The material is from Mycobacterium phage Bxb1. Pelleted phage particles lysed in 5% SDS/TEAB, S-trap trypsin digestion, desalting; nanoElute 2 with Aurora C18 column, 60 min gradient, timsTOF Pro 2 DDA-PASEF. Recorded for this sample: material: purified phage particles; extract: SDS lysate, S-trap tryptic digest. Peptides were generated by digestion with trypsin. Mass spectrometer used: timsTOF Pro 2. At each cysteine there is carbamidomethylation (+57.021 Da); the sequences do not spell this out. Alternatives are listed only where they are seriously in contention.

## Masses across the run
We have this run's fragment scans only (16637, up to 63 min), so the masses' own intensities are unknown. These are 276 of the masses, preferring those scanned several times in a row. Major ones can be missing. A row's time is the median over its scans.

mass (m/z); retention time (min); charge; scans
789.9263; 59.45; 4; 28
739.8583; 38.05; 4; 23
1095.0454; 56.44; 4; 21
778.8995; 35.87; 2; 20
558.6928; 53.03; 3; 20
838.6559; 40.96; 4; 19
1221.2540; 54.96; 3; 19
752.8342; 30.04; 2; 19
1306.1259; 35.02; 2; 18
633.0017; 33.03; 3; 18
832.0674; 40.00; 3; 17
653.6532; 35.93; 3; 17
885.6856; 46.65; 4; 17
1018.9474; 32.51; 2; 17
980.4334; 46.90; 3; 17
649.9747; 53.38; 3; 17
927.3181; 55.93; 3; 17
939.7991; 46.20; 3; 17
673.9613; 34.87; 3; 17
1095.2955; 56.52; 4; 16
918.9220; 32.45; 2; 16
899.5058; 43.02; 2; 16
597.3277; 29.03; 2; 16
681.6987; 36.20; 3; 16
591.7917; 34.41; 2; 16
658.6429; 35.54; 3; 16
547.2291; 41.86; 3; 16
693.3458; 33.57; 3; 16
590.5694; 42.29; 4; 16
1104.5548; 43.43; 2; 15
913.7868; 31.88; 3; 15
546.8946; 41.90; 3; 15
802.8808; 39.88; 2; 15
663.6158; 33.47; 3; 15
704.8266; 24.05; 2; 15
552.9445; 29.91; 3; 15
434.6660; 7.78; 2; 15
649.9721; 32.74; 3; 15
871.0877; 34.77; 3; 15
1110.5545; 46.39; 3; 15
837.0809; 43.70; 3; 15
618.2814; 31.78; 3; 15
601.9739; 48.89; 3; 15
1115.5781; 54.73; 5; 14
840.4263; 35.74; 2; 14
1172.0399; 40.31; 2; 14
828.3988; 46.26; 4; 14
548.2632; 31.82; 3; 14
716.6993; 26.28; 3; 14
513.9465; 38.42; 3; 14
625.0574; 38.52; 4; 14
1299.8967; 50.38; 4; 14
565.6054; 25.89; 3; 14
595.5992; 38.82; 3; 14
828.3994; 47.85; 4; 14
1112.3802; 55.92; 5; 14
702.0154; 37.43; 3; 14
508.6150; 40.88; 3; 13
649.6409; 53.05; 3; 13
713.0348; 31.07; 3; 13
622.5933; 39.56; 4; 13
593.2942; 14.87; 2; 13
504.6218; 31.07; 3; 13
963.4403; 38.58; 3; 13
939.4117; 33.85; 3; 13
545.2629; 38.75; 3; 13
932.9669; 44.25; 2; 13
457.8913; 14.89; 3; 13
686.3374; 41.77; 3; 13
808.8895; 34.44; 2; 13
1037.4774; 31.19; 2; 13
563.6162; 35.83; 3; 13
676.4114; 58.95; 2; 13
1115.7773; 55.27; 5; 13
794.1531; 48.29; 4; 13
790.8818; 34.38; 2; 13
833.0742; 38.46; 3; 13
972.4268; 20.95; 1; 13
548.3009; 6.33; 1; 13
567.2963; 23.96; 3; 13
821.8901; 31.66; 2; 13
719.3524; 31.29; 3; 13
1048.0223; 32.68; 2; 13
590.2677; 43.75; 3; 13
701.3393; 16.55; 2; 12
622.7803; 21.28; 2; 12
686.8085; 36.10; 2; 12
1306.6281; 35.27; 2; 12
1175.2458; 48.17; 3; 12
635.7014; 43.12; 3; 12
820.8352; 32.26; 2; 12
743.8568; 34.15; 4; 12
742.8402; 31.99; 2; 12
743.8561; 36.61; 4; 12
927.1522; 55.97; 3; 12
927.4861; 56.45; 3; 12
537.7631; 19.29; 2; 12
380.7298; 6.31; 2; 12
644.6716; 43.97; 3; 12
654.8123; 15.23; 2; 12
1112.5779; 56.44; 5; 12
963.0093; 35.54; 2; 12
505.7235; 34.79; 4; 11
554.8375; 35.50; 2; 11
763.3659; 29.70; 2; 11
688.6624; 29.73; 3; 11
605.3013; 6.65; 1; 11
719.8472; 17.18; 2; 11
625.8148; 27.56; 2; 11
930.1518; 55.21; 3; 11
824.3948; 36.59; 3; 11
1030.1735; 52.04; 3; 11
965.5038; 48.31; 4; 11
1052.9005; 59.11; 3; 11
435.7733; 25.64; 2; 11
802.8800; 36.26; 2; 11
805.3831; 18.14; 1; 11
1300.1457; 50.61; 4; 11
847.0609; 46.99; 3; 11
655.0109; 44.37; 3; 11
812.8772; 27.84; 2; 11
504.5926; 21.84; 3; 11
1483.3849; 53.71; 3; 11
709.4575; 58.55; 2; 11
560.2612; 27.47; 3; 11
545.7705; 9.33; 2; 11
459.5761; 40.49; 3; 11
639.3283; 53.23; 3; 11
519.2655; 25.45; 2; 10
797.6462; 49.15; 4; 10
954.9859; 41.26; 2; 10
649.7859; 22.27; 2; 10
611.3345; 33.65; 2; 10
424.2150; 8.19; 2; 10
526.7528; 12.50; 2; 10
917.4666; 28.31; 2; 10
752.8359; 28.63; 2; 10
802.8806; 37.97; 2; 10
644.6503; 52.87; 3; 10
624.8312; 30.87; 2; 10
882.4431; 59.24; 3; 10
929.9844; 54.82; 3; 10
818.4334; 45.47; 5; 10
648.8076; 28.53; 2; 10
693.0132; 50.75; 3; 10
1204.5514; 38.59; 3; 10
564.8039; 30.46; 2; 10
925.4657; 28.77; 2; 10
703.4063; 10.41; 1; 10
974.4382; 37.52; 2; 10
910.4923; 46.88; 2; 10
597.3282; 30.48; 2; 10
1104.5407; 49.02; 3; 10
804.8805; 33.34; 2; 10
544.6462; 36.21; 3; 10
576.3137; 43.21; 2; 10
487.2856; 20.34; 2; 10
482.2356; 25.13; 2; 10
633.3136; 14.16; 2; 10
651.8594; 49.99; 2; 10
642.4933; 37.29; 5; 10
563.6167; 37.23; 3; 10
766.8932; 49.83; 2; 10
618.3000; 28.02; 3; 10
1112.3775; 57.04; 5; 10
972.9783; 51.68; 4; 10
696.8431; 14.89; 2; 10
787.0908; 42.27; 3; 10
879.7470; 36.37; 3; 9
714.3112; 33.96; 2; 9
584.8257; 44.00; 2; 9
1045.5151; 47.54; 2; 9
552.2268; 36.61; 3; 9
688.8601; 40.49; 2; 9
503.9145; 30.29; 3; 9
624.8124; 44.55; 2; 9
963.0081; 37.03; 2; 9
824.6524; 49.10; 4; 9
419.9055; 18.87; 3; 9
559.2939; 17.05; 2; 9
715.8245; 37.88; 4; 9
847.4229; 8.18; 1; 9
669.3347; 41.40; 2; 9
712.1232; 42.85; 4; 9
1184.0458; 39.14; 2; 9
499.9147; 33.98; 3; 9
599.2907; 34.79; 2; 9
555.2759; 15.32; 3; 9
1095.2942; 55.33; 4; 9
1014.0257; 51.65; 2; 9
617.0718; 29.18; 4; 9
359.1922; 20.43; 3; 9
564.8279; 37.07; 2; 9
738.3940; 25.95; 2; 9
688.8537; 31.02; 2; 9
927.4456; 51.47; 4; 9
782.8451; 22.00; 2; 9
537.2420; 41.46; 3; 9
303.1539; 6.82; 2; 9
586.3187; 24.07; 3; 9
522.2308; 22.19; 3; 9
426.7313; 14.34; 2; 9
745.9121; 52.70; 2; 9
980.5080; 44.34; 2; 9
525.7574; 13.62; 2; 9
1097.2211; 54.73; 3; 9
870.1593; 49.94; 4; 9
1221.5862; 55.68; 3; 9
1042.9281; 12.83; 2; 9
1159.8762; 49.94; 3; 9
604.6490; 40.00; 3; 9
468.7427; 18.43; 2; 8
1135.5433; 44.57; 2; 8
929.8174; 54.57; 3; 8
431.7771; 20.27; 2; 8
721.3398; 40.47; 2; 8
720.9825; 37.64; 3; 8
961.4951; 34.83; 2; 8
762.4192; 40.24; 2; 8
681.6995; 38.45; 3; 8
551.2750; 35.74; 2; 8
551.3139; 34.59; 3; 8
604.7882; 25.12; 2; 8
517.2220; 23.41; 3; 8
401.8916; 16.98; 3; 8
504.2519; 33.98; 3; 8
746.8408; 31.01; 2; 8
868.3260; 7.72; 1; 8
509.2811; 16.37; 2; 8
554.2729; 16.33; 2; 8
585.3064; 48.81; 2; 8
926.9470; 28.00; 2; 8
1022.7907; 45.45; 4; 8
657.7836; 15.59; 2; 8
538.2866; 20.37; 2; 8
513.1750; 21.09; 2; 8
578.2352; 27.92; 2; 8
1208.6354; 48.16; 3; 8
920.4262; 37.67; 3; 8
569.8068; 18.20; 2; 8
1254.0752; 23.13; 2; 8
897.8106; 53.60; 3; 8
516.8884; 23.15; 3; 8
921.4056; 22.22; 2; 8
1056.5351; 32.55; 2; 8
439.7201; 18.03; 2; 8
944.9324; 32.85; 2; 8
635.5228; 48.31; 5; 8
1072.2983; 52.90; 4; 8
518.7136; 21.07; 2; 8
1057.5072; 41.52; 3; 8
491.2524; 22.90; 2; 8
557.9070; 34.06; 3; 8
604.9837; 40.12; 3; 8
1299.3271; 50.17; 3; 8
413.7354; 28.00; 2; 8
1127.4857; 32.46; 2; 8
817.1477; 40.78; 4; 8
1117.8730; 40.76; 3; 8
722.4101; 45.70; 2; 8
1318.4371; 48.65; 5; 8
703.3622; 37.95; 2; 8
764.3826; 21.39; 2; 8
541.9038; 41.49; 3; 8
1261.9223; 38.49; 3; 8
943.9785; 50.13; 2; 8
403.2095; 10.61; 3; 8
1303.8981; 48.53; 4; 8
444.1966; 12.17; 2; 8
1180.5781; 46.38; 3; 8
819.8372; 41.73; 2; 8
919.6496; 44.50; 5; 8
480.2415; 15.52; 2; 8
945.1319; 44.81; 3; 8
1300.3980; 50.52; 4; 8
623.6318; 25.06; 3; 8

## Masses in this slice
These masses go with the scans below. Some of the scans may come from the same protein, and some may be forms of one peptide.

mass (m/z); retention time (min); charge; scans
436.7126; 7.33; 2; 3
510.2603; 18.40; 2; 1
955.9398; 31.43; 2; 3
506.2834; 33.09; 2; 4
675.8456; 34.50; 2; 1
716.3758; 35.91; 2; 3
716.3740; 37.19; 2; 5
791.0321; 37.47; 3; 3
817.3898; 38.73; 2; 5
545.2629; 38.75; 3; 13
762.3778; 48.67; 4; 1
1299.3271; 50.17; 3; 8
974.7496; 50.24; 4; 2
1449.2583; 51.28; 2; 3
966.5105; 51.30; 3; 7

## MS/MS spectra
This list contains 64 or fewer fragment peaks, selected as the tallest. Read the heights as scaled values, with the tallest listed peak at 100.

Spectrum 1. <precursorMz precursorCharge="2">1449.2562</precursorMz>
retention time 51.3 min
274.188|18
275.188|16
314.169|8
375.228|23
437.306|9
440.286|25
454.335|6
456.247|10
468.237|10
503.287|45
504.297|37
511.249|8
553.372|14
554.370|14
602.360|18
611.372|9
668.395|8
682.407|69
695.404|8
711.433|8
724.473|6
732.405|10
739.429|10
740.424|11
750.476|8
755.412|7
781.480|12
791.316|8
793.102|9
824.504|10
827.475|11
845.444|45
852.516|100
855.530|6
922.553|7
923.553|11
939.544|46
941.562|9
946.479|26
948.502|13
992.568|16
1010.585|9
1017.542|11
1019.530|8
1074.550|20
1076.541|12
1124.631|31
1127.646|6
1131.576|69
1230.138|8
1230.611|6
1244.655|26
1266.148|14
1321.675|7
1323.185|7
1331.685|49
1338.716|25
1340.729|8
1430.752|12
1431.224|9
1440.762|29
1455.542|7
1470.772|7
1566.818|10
Ranking:
1. AALIALEGISANDVEVSLGGATNEVQTVR	99%
Peak labels:
  274.188 y2
  375.228 y3
  503.287 y4
  602.360 y5
  845.444 y7
  946.479 y8
  1017.542 y9
  1074.550 y10
  1131.576 y11
  1244.655 y12
  1331.685 y13
  1430.752 y14
  1321.675 y26++
  440.286 b5
  553.372 b6
  682.407 b7
  739.429 b8
  852.516 b9
  939.544 b10
  1010.585 b11
  1124.631 b12
  1338.716 b14
  1566.818 b16
  992.568 b11-H2O
  711.433 a8
  1440.762 parent-NH3++
  314.169 internal ALE

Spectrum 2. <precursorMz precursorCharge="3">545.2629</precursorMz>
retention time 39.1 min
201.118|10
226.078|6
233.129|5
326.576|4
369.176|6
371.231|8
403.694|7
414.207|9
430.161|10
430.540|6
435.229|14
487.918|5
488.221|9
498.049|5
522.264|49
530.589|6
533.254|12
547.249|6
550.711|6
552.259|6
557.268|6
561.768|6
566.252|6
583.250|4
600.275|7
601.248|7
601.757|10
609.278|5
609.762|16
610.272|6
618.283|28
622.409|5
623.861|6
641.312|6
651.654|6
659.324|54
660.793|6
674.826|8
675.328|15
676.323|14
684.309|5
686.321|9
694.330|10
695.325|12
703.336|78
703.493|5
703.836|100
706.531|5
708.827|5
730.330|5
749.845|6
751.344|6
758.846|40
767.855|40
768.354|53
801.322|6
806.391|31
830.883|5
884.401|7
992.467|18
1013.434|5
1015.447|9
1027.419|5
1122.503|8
Ranking:
1. VEGLNEWFHSPYR	99%
Peak labels:
  435.229 y3
  522.264 y4
  659.324 y5
  806.391 y6
  403.694 y6++
  992.467 y7
  618.283 y9++
  674.826 y10++
  703.336 y11++
  767.855 y12++
  600.275 b10++
  730.330 b12++
  641.312 y5-H2O
  488.221 y7-NH3++
  552.259 y8-H2O++
  609.278 y9-H2O++
  609.762 y9-NH3++
  694.330 y11-H2O++
  758.846 y12-H2O++
  703.836 y11++ iso1
  768.354 y12++ iso1

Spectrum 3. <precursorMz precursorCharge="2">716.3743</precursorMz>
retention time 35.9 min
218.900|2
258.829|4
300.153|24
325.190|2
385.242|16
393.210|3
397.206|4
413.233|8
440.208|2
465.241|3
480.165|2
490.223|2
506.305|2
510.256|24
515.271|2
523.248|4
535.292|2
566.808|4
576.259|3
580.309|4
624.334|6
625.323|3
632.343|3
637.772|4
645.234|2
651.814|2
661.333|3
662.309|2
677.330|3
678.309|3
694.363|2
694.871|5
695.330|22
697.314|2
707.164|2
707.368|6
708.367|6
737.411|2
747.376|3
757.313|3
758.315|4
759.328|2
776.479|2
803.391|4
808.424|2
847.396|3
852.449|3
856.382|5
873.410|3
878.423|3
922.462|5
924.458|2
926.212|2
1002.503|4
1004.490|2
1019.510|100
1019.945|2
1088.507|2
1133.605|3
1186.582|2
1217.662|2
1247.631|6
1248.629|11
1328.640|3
Ranking:
1. IADLPNIDGNYVK	99%
Peak labels:
  580.309 y5
  695.330 y6
  808.424 y7
  922.462 y8
  1019.510 y9
  510.256 y9++
  566.808 y10++
  1247.631 y11
  300.153 b3
  413.233 b4
  624.334 b6
  737.411 b7
  852.449 b8
  1186.582 b11
  677.330 y6-H2O
  678.309 y6-NH3
  1002.503 y9-NH3
  385.242 a4
  707.368 parent-H2O++
  397.206 internal ADLP

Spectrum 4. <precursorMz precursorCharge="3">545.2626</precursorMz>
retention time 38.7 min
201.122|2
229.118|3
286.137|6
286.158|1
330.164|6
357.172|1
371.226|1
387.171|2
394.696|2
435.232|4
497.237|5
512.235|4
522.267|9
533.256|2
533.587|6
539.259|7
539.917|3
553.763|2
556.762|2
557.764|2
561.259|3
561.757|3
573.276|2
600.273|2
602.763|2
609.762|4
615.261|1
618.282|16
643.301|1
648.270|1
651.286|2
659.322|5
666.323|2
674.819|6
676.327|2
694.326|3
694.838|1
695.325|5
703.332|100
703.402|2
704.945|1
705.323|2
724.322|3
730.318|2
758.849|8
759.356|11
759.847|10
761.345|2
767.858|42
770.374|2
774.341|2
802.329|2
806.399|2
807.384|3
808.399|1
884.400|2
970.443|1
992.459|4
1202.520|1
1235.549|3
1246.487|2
The same precursor as scan 2 and at about the same time. Recurring here: scan 2's y4, y5, y6, y7, y9++, y10++, y11++ and y12++.
Ranking:
1. VEGLNEWFHSPYR	99%
Peak labels:
  435.232 y3
  522.267 y4
  659.322 y5
  330.164 y5++
  806.399 y6
  992.459 y7
  561.259 y8++
  1235.549 y9
  618.282 y9++
  674.819 y10++
  703.332 y11++
  767.858 y12++
  512.235 y12+++
  229.118 b2
  286.137 b3
  556.762 b9++
  600.273 b10++
  730.318 b12++
  394.696 y6-H2O++
  609.762 y9-NH3++
  694.326 y11-H2O++
  758.849 y12-H2O++
  759.356 y12-NH3++
  201.122 a2
  539.259 parent-H2O+++
  357.172 internal LNE
  561.757 y8++ iso1

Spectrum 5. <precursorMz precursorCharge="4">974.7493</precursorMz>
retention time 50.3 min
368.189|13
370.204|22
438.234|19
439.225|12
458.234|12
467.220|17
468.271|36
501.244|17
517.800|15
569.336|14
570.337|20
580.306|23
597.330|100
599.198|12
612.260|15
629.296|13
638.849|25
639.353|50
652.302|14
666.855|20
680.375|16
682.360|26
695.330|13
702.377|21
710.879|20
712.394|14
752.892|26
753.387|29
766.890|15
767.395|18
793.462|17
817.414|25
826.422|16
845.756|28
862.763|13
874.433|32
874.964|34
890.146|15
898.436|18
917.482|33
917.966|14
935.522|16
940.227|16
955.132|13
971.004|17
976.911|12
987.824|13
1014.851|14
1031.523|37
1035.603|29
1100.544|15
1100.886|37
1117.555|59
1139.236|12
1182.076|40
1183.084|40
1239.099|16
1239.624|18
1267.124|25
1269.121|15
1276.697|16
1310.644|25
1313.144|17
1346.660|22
Ranking:
1. AAGGLNLPQLVGNASGLEGDDLSIETATNVDGGRPYVVR	90%
Peak labels:
  666.855 y12++
  702.377 y13++
  752.892 y14++
  817.414 y15++
  917.482 y17++
  1031.523 y19++
  1117.555 y21++
  1182.076 y22++
  1267.124 y24++
  1310.644 y25++
  987.824 y29+++
  1100.544 y32+++
  370.204 b5
  597.330 b7
  935.522 b10
  1276.697 b14
  467.220 b6-NH3
  580.306 b7-NH3
  569.336 a7
  753.387 y14++ iso1
  1100.886 y32+++ iso1

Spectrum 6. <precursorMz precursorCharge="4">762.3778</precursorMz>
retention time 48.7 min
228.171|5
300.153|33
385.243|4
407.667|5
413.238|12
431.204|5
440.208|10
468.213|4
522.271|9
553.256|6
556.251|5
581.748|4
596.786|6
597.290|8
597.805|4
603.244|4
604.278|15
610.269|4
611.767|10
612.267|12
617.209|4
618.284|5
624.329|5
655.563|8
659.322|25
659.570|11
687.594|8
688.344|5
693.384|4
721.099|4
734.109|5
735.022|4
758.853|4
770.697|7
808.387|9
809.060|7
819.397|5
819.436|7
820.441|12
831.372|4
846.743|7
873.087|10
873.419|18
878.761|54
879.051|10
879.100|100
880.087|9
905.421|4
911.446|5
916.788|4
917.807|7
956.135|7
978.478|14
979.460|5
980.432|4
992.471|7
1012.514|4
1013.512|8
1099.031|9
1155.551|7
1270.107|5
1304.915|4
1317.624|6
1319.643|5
Compared with scan 2, this peptide measures about 1412.72 Da heavier. Shared peaks include scan 2's y4, y5, y7 and y9++.
Ranking:
1. IADLPNIDGNYVKVEGLNEWFHSPYR	90%
Peak labels:
  522.271 y4
  659.322 y5
  992.471 y7
  618.284 y9++
  1012.514 y16++
  1155.551 y19++
  770.697 y19+++
  808.387 y20+++
  1317.624 y22++
  878.761 y22+++
  687.594 y23++++
  978.478 y25+++
  734.109 y25++++
  300.153 b3
  413.238 b4
  624.329 b6
  758.853 y12-H2O++
  385.243 a4
  879.100 y22+++ iso1

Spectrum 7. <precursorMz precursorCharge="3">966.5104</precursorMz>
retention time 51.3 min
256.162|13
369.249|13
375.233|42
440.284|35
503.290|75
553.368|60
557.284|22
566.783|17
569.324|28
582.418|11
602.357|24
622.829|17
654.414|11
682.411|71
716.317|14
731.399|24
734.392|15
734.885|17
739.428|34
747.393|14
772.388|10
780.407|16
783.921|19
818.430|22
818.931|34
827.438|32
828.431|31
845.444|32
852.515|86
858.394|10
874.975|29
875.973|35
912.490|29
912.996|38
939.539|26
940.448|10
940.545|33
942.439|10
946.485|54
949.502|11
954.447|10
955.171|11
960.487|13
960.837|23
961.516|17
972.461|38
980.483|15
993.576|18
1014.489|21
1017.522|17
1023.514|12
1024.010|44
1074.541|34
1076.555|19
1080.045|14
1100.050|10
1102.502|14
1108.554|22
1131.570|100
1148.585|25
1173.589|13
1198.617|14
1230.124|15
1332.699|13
Same neutral mass as scan 1, at another charge and at about the same time. The peaks in common include scan 1's y3, y4, y5, y7, y8, y9, y10 and y11.
Ranking:
1. AALIALEGISANDVEVSLGGATNEVQTVR	99%
Peak labels:
  375.233 y3
  503.290 y4
  602.357 y5
  731.399 y6
  845.444 y7
  946.485 y8
  1017.522 y9
  1074.541 y10
  1131.570 y11
  622.829 y12++
  780.407 y15++
  1023.514 y20++
  1080.045 y21++
  1108.554 y22++
  256.162 b3
  369.249 b4
  440.284 b5
  553.368 b6
  682.411 b7
  739.428 b8
  852.515 b9
  939.539 b10
  827.438 y7-H2O
  557.284 y11-H2O++
  1014.489 y20-H2O++
  1100.050 y22-NH3++
  654.414 a7
  960.837 parent-NH3+++

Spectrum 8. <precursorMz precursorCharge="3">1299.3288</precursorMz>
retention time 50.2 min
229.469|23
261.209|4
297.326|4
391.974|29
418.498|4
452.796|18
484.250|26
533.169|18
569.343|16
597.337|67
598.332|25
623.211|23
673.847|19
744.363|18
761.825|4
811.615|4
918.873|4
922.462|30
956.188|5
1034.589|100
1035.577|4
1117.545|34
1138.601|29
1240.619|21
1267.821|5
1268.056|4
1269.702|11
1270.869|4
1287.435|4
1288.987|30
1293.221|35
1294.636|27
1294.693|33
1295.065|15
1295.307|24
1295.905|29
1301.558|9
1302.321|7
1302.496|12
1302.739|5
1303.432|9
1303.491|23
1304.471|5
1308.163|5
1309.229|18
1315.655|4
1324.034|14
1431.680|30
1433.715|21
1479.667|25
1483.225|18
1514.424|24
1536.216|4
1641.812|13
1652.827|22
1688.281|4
Ranking:
1. AAGGLNLPQLVGNASGLEGDDLSIETATNVDGGRPYVVR	60%
Peak labels:
  1117.545 y21++
  1431.680 y28++
  484.250 b6
  597.337 b7
  1034.589 b11
  1315.655 y12-NH3
  1641.812 y32-NH3++

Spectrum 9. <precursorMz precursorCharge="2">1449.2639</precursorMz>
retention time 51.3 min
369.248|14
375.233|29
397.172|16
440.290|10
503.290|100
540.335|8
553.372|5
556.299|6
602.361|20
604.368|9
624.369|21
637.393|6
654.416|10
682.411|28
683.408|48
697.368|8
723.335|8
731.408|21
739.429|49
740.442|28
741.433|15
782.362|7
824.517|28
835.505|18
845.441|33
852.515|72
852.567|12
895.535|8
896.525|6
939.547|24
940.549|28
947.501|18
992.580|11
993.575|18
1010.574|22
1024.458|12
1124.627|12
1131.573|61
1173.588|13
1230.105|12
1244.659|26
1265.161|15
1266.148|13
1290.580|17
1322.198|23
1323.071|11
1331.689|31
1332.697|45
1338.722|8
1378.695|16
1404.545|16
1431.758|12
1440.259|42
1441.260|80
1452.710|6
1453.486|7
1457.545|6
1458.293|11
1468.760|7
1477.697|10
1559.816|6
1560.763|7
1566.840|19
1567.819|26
The same neutral mass as scan 7, in a different charge state and at about the same time. The peaks in common include scan 7's b9, b10, y3, y4, y5, y6, y7 and y11.
Ranking:
1. AALIALEGISANDVEVSLGGATNEVQTVR	99%
Peak labels:
  375.233 y3
  503.290 y4
  602.361 y5
  731.408 y6
  845.441 y7
  1131.573 y11
  1244.659 y12
  1331.689 y13
  1559.816 y15
  1265.161 y25++
  369.248 b4
  440.290 b5
  553.372 b6
  682.411 b7
  739.429 b8
  852.515 b9
  939.547 b10
  1010.574 b11
  1124.627 b12
  1338.722 b14
  1566.840 b16
  992.580 b11-H2O
  654.416 a7
  824.517 a9
  1440.259 parent-H2O++
  940.549 b10 iso1
  1332.697 y13 iso1

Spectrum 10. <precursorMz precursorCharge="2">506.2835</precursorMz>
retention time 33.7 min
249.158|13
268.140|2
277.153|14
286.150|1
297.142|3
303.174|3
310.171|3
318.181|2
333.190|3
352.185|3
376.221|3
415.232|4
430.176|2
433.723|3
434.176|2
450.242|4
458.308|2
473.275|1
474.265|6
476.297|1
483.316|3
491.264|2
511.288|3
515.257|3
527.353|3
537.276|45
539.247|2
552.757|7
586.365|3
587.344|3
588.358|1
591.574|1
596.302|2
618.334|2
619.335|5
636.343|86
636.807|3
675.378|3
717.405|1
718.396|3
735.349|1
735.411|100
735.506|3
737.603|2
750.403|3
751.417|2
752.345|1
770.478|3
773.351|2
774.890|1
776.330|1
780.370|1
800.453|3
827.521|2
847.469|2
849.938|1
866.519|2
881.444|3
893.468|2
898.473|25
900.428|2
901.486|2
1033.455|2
Ranking:
1. LYVVSFQR	99%
Peak labels:
  303.174 y2
  450.242 y3
  537.276 y4
  636.343 y5
  735.411 y6
  898.473 y7
  277.153 b2
  376.221 b3
  286.150 y2-NH3
  618.334 y5-H2O
  717.405 y6-H2O
  881.444 y7-NH3
  249.158 a2

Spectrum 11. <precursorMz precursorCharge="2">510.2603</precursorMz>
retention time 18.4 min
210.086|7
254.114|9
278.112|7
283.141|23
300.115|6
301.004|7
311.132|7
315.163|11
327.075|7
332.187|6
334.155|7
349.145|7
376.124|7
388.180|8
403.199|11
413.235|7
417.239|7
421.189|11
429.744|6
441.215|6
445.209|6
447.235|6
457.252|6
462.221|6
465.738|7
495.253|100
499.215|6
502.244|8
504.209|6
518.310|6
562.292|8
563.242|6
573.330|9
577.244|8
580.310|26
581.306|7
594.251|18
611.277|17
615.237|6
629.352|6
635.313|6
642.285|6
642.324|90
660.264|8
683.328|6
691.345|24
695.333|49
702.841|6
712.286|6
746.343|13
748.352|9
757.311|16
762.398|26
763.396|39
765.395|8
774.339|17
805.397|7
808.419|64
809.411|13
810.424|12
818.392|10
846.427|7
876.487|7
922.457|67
Against scan 3, the neutral mass is about 412.23 Da lighter. Recurring here: that scan's y5, y6, y7 and y8. Moved by the same mass: scan 3's b11 to 774.339 (b7 here).
Ranking:
1. PNIDGNYVK	99%
Peak labels:
  580.310 y5
  695.333 y6
  808.419 y7
  922.457 y8
  611.277 b6
  774.339 b7
  594.251 b6-NH3
  757.311 b7-NH3
  746.343 a7

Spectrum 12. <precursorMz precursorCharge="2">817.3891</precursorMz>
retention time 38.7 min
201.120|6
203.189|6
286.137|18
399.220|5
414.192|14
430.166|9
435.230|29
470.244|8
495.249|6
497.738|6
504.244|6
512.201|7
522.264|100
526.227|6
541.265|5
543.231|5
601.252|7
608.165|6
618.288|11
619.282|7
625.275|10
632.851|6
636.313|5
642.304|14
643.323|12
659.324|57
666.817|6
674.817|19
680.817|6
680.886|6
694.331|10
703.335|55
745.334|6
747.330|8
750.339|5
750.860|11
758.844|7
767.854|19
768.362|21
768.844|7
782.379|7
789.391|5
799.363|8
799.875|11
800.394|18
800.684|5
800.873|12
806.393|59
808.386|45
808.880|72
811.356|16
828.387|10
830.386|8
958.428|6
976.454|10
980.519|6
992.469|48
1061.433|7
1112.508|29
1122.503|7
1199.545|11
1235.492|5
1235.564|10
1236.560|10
Same neutral mass as scan 4, at another charge and at about the same time. Recurring here: that scan's y5, y6, y7, y9, y9++, y10++, y11++ and y12++.
Ranking:
1. VEGLNEWFHSPYR	99%
Peak labels:
  435.230 y3
  522.264 y4
  659.324 y5
  806.393 y6
  992.469 y7
  1235.564 y9
  618.288 y9++
  674.817 y10++
  703.335 y11++
  767.854 y12++
  286.137 b3
  399.220 b4
  642.304 b6
  828.387 b7
  1112.508 b9
  1199.545 b10
  504.244 y4-H2O
  694.331 y11-H2O++
  758.844 y12-H2O++
  495.249 b5-H2O
  625.275 b6-NH3
  811.356 b7-NH3
  958.428 b8-NH3
  201.120 a2
  800.394 a7
  808.386 parent-H2O++
  808.880 parent-NH3++
  430.166 internal NEW
  768.362 y12++ iso1
  1236.560 y9 iso1

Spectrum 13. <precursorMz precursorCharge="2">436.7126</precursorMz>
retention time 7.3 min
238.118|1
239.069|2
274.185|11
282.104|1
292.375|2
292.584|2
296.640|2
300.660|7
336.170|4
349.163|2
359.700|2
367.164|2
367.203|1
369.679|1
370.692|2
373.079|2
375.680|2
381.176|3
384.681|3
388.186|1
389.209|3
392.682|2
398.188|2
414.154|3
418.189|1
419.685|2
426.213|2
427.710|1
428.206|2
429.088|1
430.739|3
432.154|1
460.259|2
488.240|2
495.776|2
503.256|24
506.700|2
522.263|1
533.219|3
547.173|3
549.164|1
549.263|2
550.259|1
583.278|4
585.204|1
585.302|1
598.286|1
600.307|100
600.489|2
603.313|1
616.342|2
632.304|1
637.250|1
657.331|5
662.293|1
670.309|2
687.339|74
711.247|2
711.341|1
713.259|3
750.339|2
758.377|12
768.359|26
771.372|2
Ranking:
1. NASPNDVR	99%
Peak labels:
  274.185 y2
  389.209 y3
  503.256 y4
  600.307 y5
  300.660 y5++
  687.339 y6
  758.377 y7
  583.278 y5-NH3
  670.309 y6-NH3
  370.692 y7-H2O++
  427.710 parent-H2O++
  428.206 parent-NH3++

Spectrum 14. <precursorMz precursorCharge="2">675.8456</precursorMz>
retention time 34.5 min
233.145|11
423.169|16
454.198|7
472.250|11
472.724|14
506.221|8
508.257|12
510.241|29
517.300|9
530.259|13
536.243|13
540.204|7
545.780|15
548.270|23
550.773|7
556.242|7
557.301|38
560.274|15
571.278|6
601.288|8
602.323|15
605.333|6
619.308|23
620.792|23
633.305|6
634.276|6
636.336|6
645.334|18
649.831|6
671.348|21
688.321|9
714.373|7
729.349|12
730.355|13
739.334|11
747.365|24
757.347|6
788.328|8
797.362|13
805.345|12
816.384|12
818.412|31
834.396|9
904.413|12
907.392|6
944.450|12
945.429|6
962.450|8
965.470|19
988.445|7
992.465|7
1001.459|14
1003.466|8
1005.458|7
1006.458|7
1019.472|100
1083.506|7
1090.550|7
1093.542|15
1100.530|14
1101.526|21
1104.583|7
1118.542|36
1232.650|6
Ranking:
1. ITFGEAQSQGVIT	99%
Peak labels:
  517.300 y5
  548.270 b5
  619.308 b6
  747.365 b7
  834.396 b8
  962.450 b9
  1019.472 b10
  1118.542 b11
  714.373 y7-H2O
  530.259 b5-H2O
  601.288 b6-H2O
  729.349 b7-H2O
  816.384 b8-H2O
  944.450 b9-H2O
  945.429 b9-NH3
  1001.459 b10-H2O
  1100.530 b11-H2O
  1101.526 b11-NH3
  1090.550 a11

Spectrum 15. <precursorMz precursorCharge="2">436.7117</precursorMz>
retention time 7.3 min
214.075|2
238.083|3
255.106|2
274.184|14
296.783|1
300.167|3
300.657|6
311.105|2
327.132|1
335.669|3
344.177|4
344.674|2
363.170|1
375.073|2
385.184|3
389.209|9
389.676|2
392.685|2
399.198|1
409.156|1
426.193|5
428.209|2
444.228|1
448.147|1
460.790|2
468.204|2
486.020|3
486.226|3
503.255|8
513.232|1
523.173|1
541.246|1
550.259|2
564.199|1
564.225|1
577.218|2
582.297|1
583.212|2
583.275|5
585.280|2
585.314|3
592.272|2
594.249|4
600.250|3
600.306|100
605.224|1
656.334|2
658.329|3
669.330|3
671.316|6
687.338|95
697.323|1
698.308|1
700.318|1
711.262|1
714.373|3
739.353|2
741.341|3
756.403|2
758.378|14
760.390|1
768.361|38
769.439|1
Same precursor as scan 13 and at about the same time. The peaks in common include that scan's y2, y3, y4, y5, y5++, y6 and y7.
Ranking:
1. NASPNDVR	99%
Peak labels:
  274.184 y2
  389.209 y3
  503.255 y4
  600.306 y5
  300.657 y5++
  687.338 y6
  344.177 y6++
  758.378 y7
  698.308 b7
  486.226 y4-NH3
  582.297 y5-H2O
  583.275 y5-NH3
  669.330 y6-H2O
  741.341 y7-NH3
  255.106 b3-H2O
  426.193 internal PNDV

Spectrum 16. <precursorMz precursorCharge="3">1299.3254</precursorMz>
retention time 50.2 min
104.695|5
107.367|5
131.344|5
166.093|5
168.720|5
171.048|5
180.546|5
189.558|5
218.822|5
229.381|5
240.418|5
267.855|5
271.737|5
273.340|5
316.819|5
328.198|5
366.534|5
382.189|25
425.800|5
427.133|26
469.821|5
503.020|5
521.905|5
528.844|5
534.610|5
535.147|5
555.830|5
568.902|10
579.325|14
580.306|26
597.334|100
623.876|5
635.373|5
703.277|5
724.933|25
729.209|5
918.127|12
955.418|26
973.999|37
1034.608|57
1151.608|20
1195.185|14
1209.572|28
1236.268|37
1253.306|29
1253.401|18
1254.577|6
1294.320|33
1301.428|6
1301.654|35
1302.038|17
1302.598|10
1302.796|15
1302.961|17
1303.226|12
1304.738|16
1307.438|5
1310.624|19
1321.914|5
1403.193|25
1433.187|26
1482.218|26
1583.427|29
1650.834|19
Ranking:
1. AAGGLNLPQLVGNASGLEGDDLSIETATNVDGGRPYVVR	60%
Peak labels:
  973.999 y18++
  1310.624 y25++
  1403.193 y27++
  597.334 b7
  1034.608 b11
  1301.654 y25-H2O++
  579.325 b7-H2O
  580.306 b7-NH3

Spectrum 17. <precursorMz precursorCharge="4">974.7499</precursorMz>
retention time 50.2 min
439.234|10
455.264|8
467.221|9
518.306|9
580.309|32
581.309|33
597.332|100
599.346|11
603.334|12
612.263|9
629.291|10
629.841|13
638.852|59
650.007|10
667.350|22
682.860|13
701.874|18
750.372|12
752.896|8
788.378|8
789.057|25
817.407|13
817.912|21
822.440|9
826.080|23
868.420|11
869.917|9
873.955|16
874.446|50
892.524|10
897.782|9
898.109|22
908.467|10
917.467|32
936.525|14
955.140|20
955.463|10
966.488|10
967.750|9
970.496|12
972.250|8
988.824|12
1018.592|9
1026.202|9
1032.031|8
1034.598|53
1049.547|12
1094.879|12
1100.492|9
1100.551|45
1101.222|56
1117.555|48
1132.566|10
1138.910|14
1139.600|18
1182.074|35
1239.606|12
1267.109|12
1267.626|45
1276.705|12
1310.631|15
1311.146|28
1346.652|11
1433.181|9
Same precursor as scan 5 and at about the same time. Shared peaks include scan 5's y14++, y15++, y17++, y21++, y22++, y24++, y25++ and y32+++.
Ranking:
1. AAGGLNLPQLVGNASGLEGDDLSIETATNVDGGRPYVVR	90%
Peak labels:
  752.896 y14++
  817.407 y15++
  873.955 y16++
  917.467 y17++
  1117.555 y21++
  1182.074 y22++
  788.378 y22+++
  826.080 y23+++
  1267.109 y24++
  1310.631 y25++
  897.782 y26+++
  1100.551 y32+++
  597.332 b7
  822.440 b9
  1034.598 b11
  1276.705 b14
  518.306 y4-H2O
  908.467 y17-H2O++
  467.221 b6-NH3
  580.309 b7-NH3
  970.496 parent-NH3++++
  817.912 y15++ iso1
  898.109 y26+++ iso1

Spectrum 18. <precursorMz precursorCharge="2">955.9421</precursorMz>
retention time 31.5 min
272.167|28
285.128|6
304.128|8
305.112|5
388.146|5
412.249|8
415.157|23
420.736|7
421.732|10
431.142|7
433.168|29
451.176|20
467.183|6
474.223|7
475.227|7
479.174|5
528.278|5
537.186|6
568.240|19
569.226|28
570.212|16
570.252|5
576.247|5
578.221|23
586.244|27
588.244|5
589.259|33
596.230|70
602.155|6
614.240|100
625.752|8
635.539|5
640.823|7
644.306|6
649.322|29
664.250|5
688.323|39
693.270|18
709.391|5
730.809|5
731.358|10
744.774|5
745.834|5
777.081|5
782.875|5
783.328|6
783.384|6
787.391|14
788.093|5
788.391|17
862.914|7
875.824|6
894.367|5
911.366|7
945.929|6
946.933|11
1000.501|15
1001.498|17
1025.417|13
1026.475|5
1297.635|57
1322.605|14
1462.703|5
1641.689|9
Ranking:
1. EGYTYPAENVVVDSDPR	99%
Peak labels:
  272.167 y2
  474.223 y4
  589.259 y5
  688.323 y6
  787.391 y7
  1000.501 y9
  1297.635 y12
  649.322 y12++
  862.914 y15++
  451.176 b4
  614.240 b5
  911.366 b8
  1025.417 b9
  1322.605 b12
  433.168 b4-H2O
  596.230 b5-H2O
  586.244 a5
  946.933 parent-H2O++
  1001.498 y9 iso1

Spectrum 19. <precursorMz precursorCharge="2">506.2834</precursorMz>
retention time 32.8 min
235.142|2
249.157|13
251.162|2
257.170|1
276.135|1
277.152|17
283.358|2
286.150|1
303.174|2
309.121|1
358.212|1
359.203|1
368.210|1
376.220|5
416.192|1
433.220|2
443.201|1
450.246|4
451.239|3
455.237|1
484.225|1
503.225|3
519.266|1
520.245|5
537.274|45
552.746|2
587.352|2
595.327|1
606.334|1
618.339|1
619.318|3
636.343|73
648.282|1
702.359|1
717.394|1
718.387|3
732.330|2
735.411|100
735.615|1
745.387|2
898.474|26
The same precursor as scan 10. Recurring here: that scan's b2, b3, y2, y3, y4, y5, y6 and y7.
Ranking:
1. LYVVSFQR	99%
Peak labels:
  303.174 y2
  450.246 y3
  537.274 y4
  636.343 y5
  735.411 y6
  368.210 y6++
  898.474 y7
  277.152 b2
  376.220 b3
  286.150 y2-NH3
  433.220 y3-NH3
  519.266 y4-H2O
  520.245 y4-NH3
  618.339 y5-H2O
  619.318 y5-NH3
  717.394 y6-H2O
  718.387 y6-NH3
  359.203 y6-H2O++
  358.212 b3-H2O
  249.157 a2
  276.135 internal FQ

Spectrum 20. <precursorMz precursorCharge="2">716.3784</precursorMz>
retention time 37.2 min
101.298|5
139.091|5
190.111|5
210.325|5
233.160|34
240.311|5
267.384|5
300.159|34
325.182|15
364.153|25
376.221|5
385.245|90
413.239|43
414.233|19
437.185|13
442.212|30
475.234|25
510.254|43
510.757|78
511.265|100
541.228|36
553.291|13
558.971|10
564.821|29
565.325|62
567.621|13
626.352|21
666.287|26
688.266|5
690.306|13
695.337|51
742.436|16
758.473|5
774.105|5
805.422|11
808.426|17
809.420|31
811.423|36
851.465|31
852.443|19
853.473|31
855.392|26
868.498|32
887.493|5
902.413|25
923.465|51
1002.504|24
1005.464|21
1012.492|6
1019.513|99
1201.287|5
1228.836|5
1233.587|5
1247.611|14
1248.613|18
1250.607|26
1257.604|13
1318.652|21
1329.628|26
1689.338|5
Same precursor as scan 3. Shared peaks include scan 3's b3, b4, b8, y6, y7, y9, y9++ and y11.
Ranking:
1. IADLPNIDGNYVK	99%
Peak labels:
  695.337 y6
  808.426 y7
  1019.513 y9
  510.254 y9++
  1247.611 y11
  1318.652 y12
  300.159 b3
  413.239 b4
  852.443 b8
  1002.504 y9-NH3
  385.245 a4
  1248.613 y11 iso1

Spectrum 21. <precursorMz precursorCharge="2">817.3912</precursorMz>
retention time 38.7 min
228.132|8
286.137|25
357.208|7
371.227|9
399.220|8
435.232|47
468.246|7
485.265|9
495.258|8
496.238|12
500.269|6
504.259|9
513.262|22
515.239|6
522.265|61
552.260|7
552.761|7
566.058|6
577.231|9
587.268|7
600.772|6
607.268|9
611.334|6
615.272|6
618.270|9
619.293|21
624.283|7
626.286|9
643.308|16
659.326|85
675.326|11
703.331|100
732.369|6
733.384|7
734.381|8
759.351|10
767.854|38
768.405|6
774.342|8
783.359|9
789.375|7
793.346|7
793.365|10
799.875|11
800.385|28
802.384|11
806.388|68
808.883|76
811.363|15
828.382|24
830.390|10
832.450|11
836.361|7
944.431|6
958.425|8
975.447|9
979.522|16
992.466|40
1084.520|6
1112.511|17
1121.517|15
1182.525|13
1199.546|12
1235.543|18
Same neutral mass as scan 2, at another charge and at about the same time. Shared peaks include that scan's y3, y4, y5, y6, y7, y9++, y11++ and y12++.
Ranking:
1. VEGLNEWFHSPYR	99%
Peak labels:
  435.232 y3
  522.265 y4
  659.326 y5
  806.388 y6
  992.466 y7
  1121.517 y8
  1235.543 y9
  618.270 y9++
  703.331 y11++
  767.854 y12++
  286.137 b3
  399.220 b4
  513.262 b5
  828.382 b7
  975.447 b8
  1112.511 b9
  1199.546 b10
  504.259 y4-H2O
  789.375 y6-NH3
  552.260 y8-H2O++
  759.351 y12-NH3++
  495.258 b5-H2O
  496.238 b5-NH3
  624.283 b6-H2O
  811.363 b7-NH3
  958.425 b8-NH3
  1182.525 b10-NH3
  371.227 a4
  485.265 a5
  800.385 a7
  1084.520 a9
  808.883 parent-NH3++
  228.132 internal LN
  552.761 y8-H2O++ iso1

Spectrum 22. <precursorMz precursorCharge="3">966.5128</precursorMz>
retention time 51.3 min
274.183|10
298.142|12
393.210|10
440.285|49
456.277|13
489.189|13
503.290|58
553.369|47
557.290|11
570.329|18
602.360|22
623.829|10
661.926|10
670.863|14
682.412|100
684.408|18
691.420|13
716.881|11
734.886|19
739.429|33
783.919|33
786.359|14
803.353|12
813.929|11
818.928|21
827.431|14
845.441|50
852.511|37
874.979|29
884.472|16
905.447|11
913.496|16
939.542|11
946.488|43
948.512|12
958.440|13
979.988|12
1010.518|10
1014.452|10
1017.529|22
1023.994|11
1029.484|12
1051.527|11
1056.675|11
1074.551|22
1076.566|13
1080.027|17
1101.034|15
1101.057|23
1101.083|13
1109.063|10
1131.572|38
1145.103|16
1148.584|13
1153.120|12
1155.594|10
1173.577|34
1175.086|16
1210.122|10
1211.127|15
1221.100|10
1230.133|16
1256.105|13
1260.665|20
Same neutral mass as scan 9, at another charge and at about the same time. Recurring here: that scan's b7, b8, b9, b10, y4, y5, y7 and y11.
Ranking:
1. AALIALEGISANDVEVSLGGATNEVQTVR	99%
Peak labels:
  274.183 y2
  503.290 y4
  602.360 y5
  845.441 y7
  946.488 y8
  1017.529 y9
  1074.551 y10
  1131.572 y11
  979.988 y19++
  440.285 b5
  553.369 b6
  682.412 b7
  739.429 b8
  852.511 b9
  939.542 b10
  827.431 y7-H2O
  557.290 y11-H2O++
  1221.100 y24-NH3++

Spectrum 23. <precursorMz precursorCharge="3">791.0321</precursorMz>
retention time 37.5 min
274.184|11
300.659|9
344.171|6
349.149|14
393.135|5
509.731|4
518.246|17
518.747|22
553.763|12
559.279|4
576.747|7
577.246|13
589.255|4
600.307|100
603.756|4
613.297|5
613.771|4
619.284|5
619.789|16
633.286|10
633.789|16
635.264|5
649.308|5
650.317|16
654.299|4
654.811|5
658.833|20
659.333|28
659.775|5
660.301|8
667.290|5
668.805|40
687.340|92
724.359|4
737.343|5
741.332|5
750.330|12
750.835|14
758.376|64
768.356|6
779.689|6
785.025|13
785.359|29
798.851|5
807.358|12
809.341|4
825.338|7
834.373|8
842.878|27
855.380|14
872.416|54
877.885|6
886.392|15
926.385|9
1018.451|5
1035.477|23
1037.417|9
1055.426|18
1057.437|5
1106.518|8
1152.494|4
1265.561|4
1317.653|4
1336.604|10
Relative to scan 13, this peptide measures about 1498.66 Da heavier. The peaks in common include that scan's y2, y5, y5++, y6 and y7.
Ranking:
1. IGYGDEW(+3.99)TEPIAYNASPNDVR	90%
Peak labels:
  274.184 y2
  600.307 y5
  300.659 y5++
  687.340 y6
  344.171 y6++
  758.376 y7
  872.416 y8
  1035.477 y9
  518.246 y9++
  1106.518 y10
  553.763 y10++
  658.833 y12++
  635.264 b6
  825.338 b7
  926.385 b8
  1055.426 b9
  1152.494 b10
  1265.561 b11
  1336.604 b12
  855.380 y8-NH3
  1018.451 y9-NH3
  509.731 y9-NH3++
  650.317 y12-NH3++
  1037.417 b9-H2O
  785.025 parent-H2O+++
  785.359 parent-NH3+++
  349.149 internal AYN
  659.333 y12++ iso1

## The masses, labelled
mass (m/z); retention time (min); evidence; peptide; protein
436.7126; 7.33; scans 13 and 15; NASPNDVR; Minor tail protein (Q9B098)
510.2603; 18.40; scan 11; PNIDGNYVK; Minor tail protein (Q9B098)
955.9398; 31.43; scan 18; EGYTYPAENVVVDSDPR; Minor tail protein (Q9B098)
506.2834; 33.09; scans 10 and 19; LYVVSFQR; Minor tail protein (Q9B098)
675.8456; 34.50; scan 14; ITFGEAQSQGVIT; Minor tail protein (Q9B098)
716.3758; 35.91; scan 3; IADLPNIDGNYVK; Minor tail protein (Q9B098)
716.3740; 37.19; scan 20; IADLPNIDGNYVK; Minor tail protein (Q9B098)
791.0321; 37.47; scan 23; IGYGDEW(+3.99)TEPIAYNASPNDVR; Minor tail protein (Q9B098)
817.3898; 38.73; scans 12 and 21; VEGLNEWFHSPYR; Minor tail protein (Q9B098)
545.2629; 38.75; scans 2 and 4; VEGLNEWFHSPYR; Minor tail protein (Q9B098)
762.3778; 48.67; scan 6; IADLPNIDGNYVKVEGLNEWFHSPYR; Minor tail protein (Q9B098)
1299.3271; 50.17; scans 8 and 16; AAGGLNLPQLVGNASGLEGDDLSIETATNVDGGRPYVVR (uncertain); Minor tail protein (Q9B098), if the peptide is right
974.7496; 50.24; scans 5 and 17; AAGGLNLPQLVGNASGLEGDDLSIETATNVDGGRPYVVR; Minor tail protein (Q9B098)
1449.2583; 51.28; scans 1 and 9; AALIALEGISANDVEVSLGGATNEVQTVR; Minor tail protein (Q9B098)
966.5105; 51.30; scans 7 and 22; AALIALEGISANDVEVSLGGATNEVQTVR; Minor tail protein (Q9B098)

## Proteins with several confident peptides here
- Scans 1, 2, 3, 4, 5, 6, 7, 9, 10, 11, 12, 13, 14, 15, 17, 18, 19, 20, 21, 22 and 23: 11 peptides of Minor tail protein (23, Q9B098). These scans cover residues 287-336, 431-469, 526-572 and 607-623 of its 685 residues. Scans 8 and 16 may belong here too.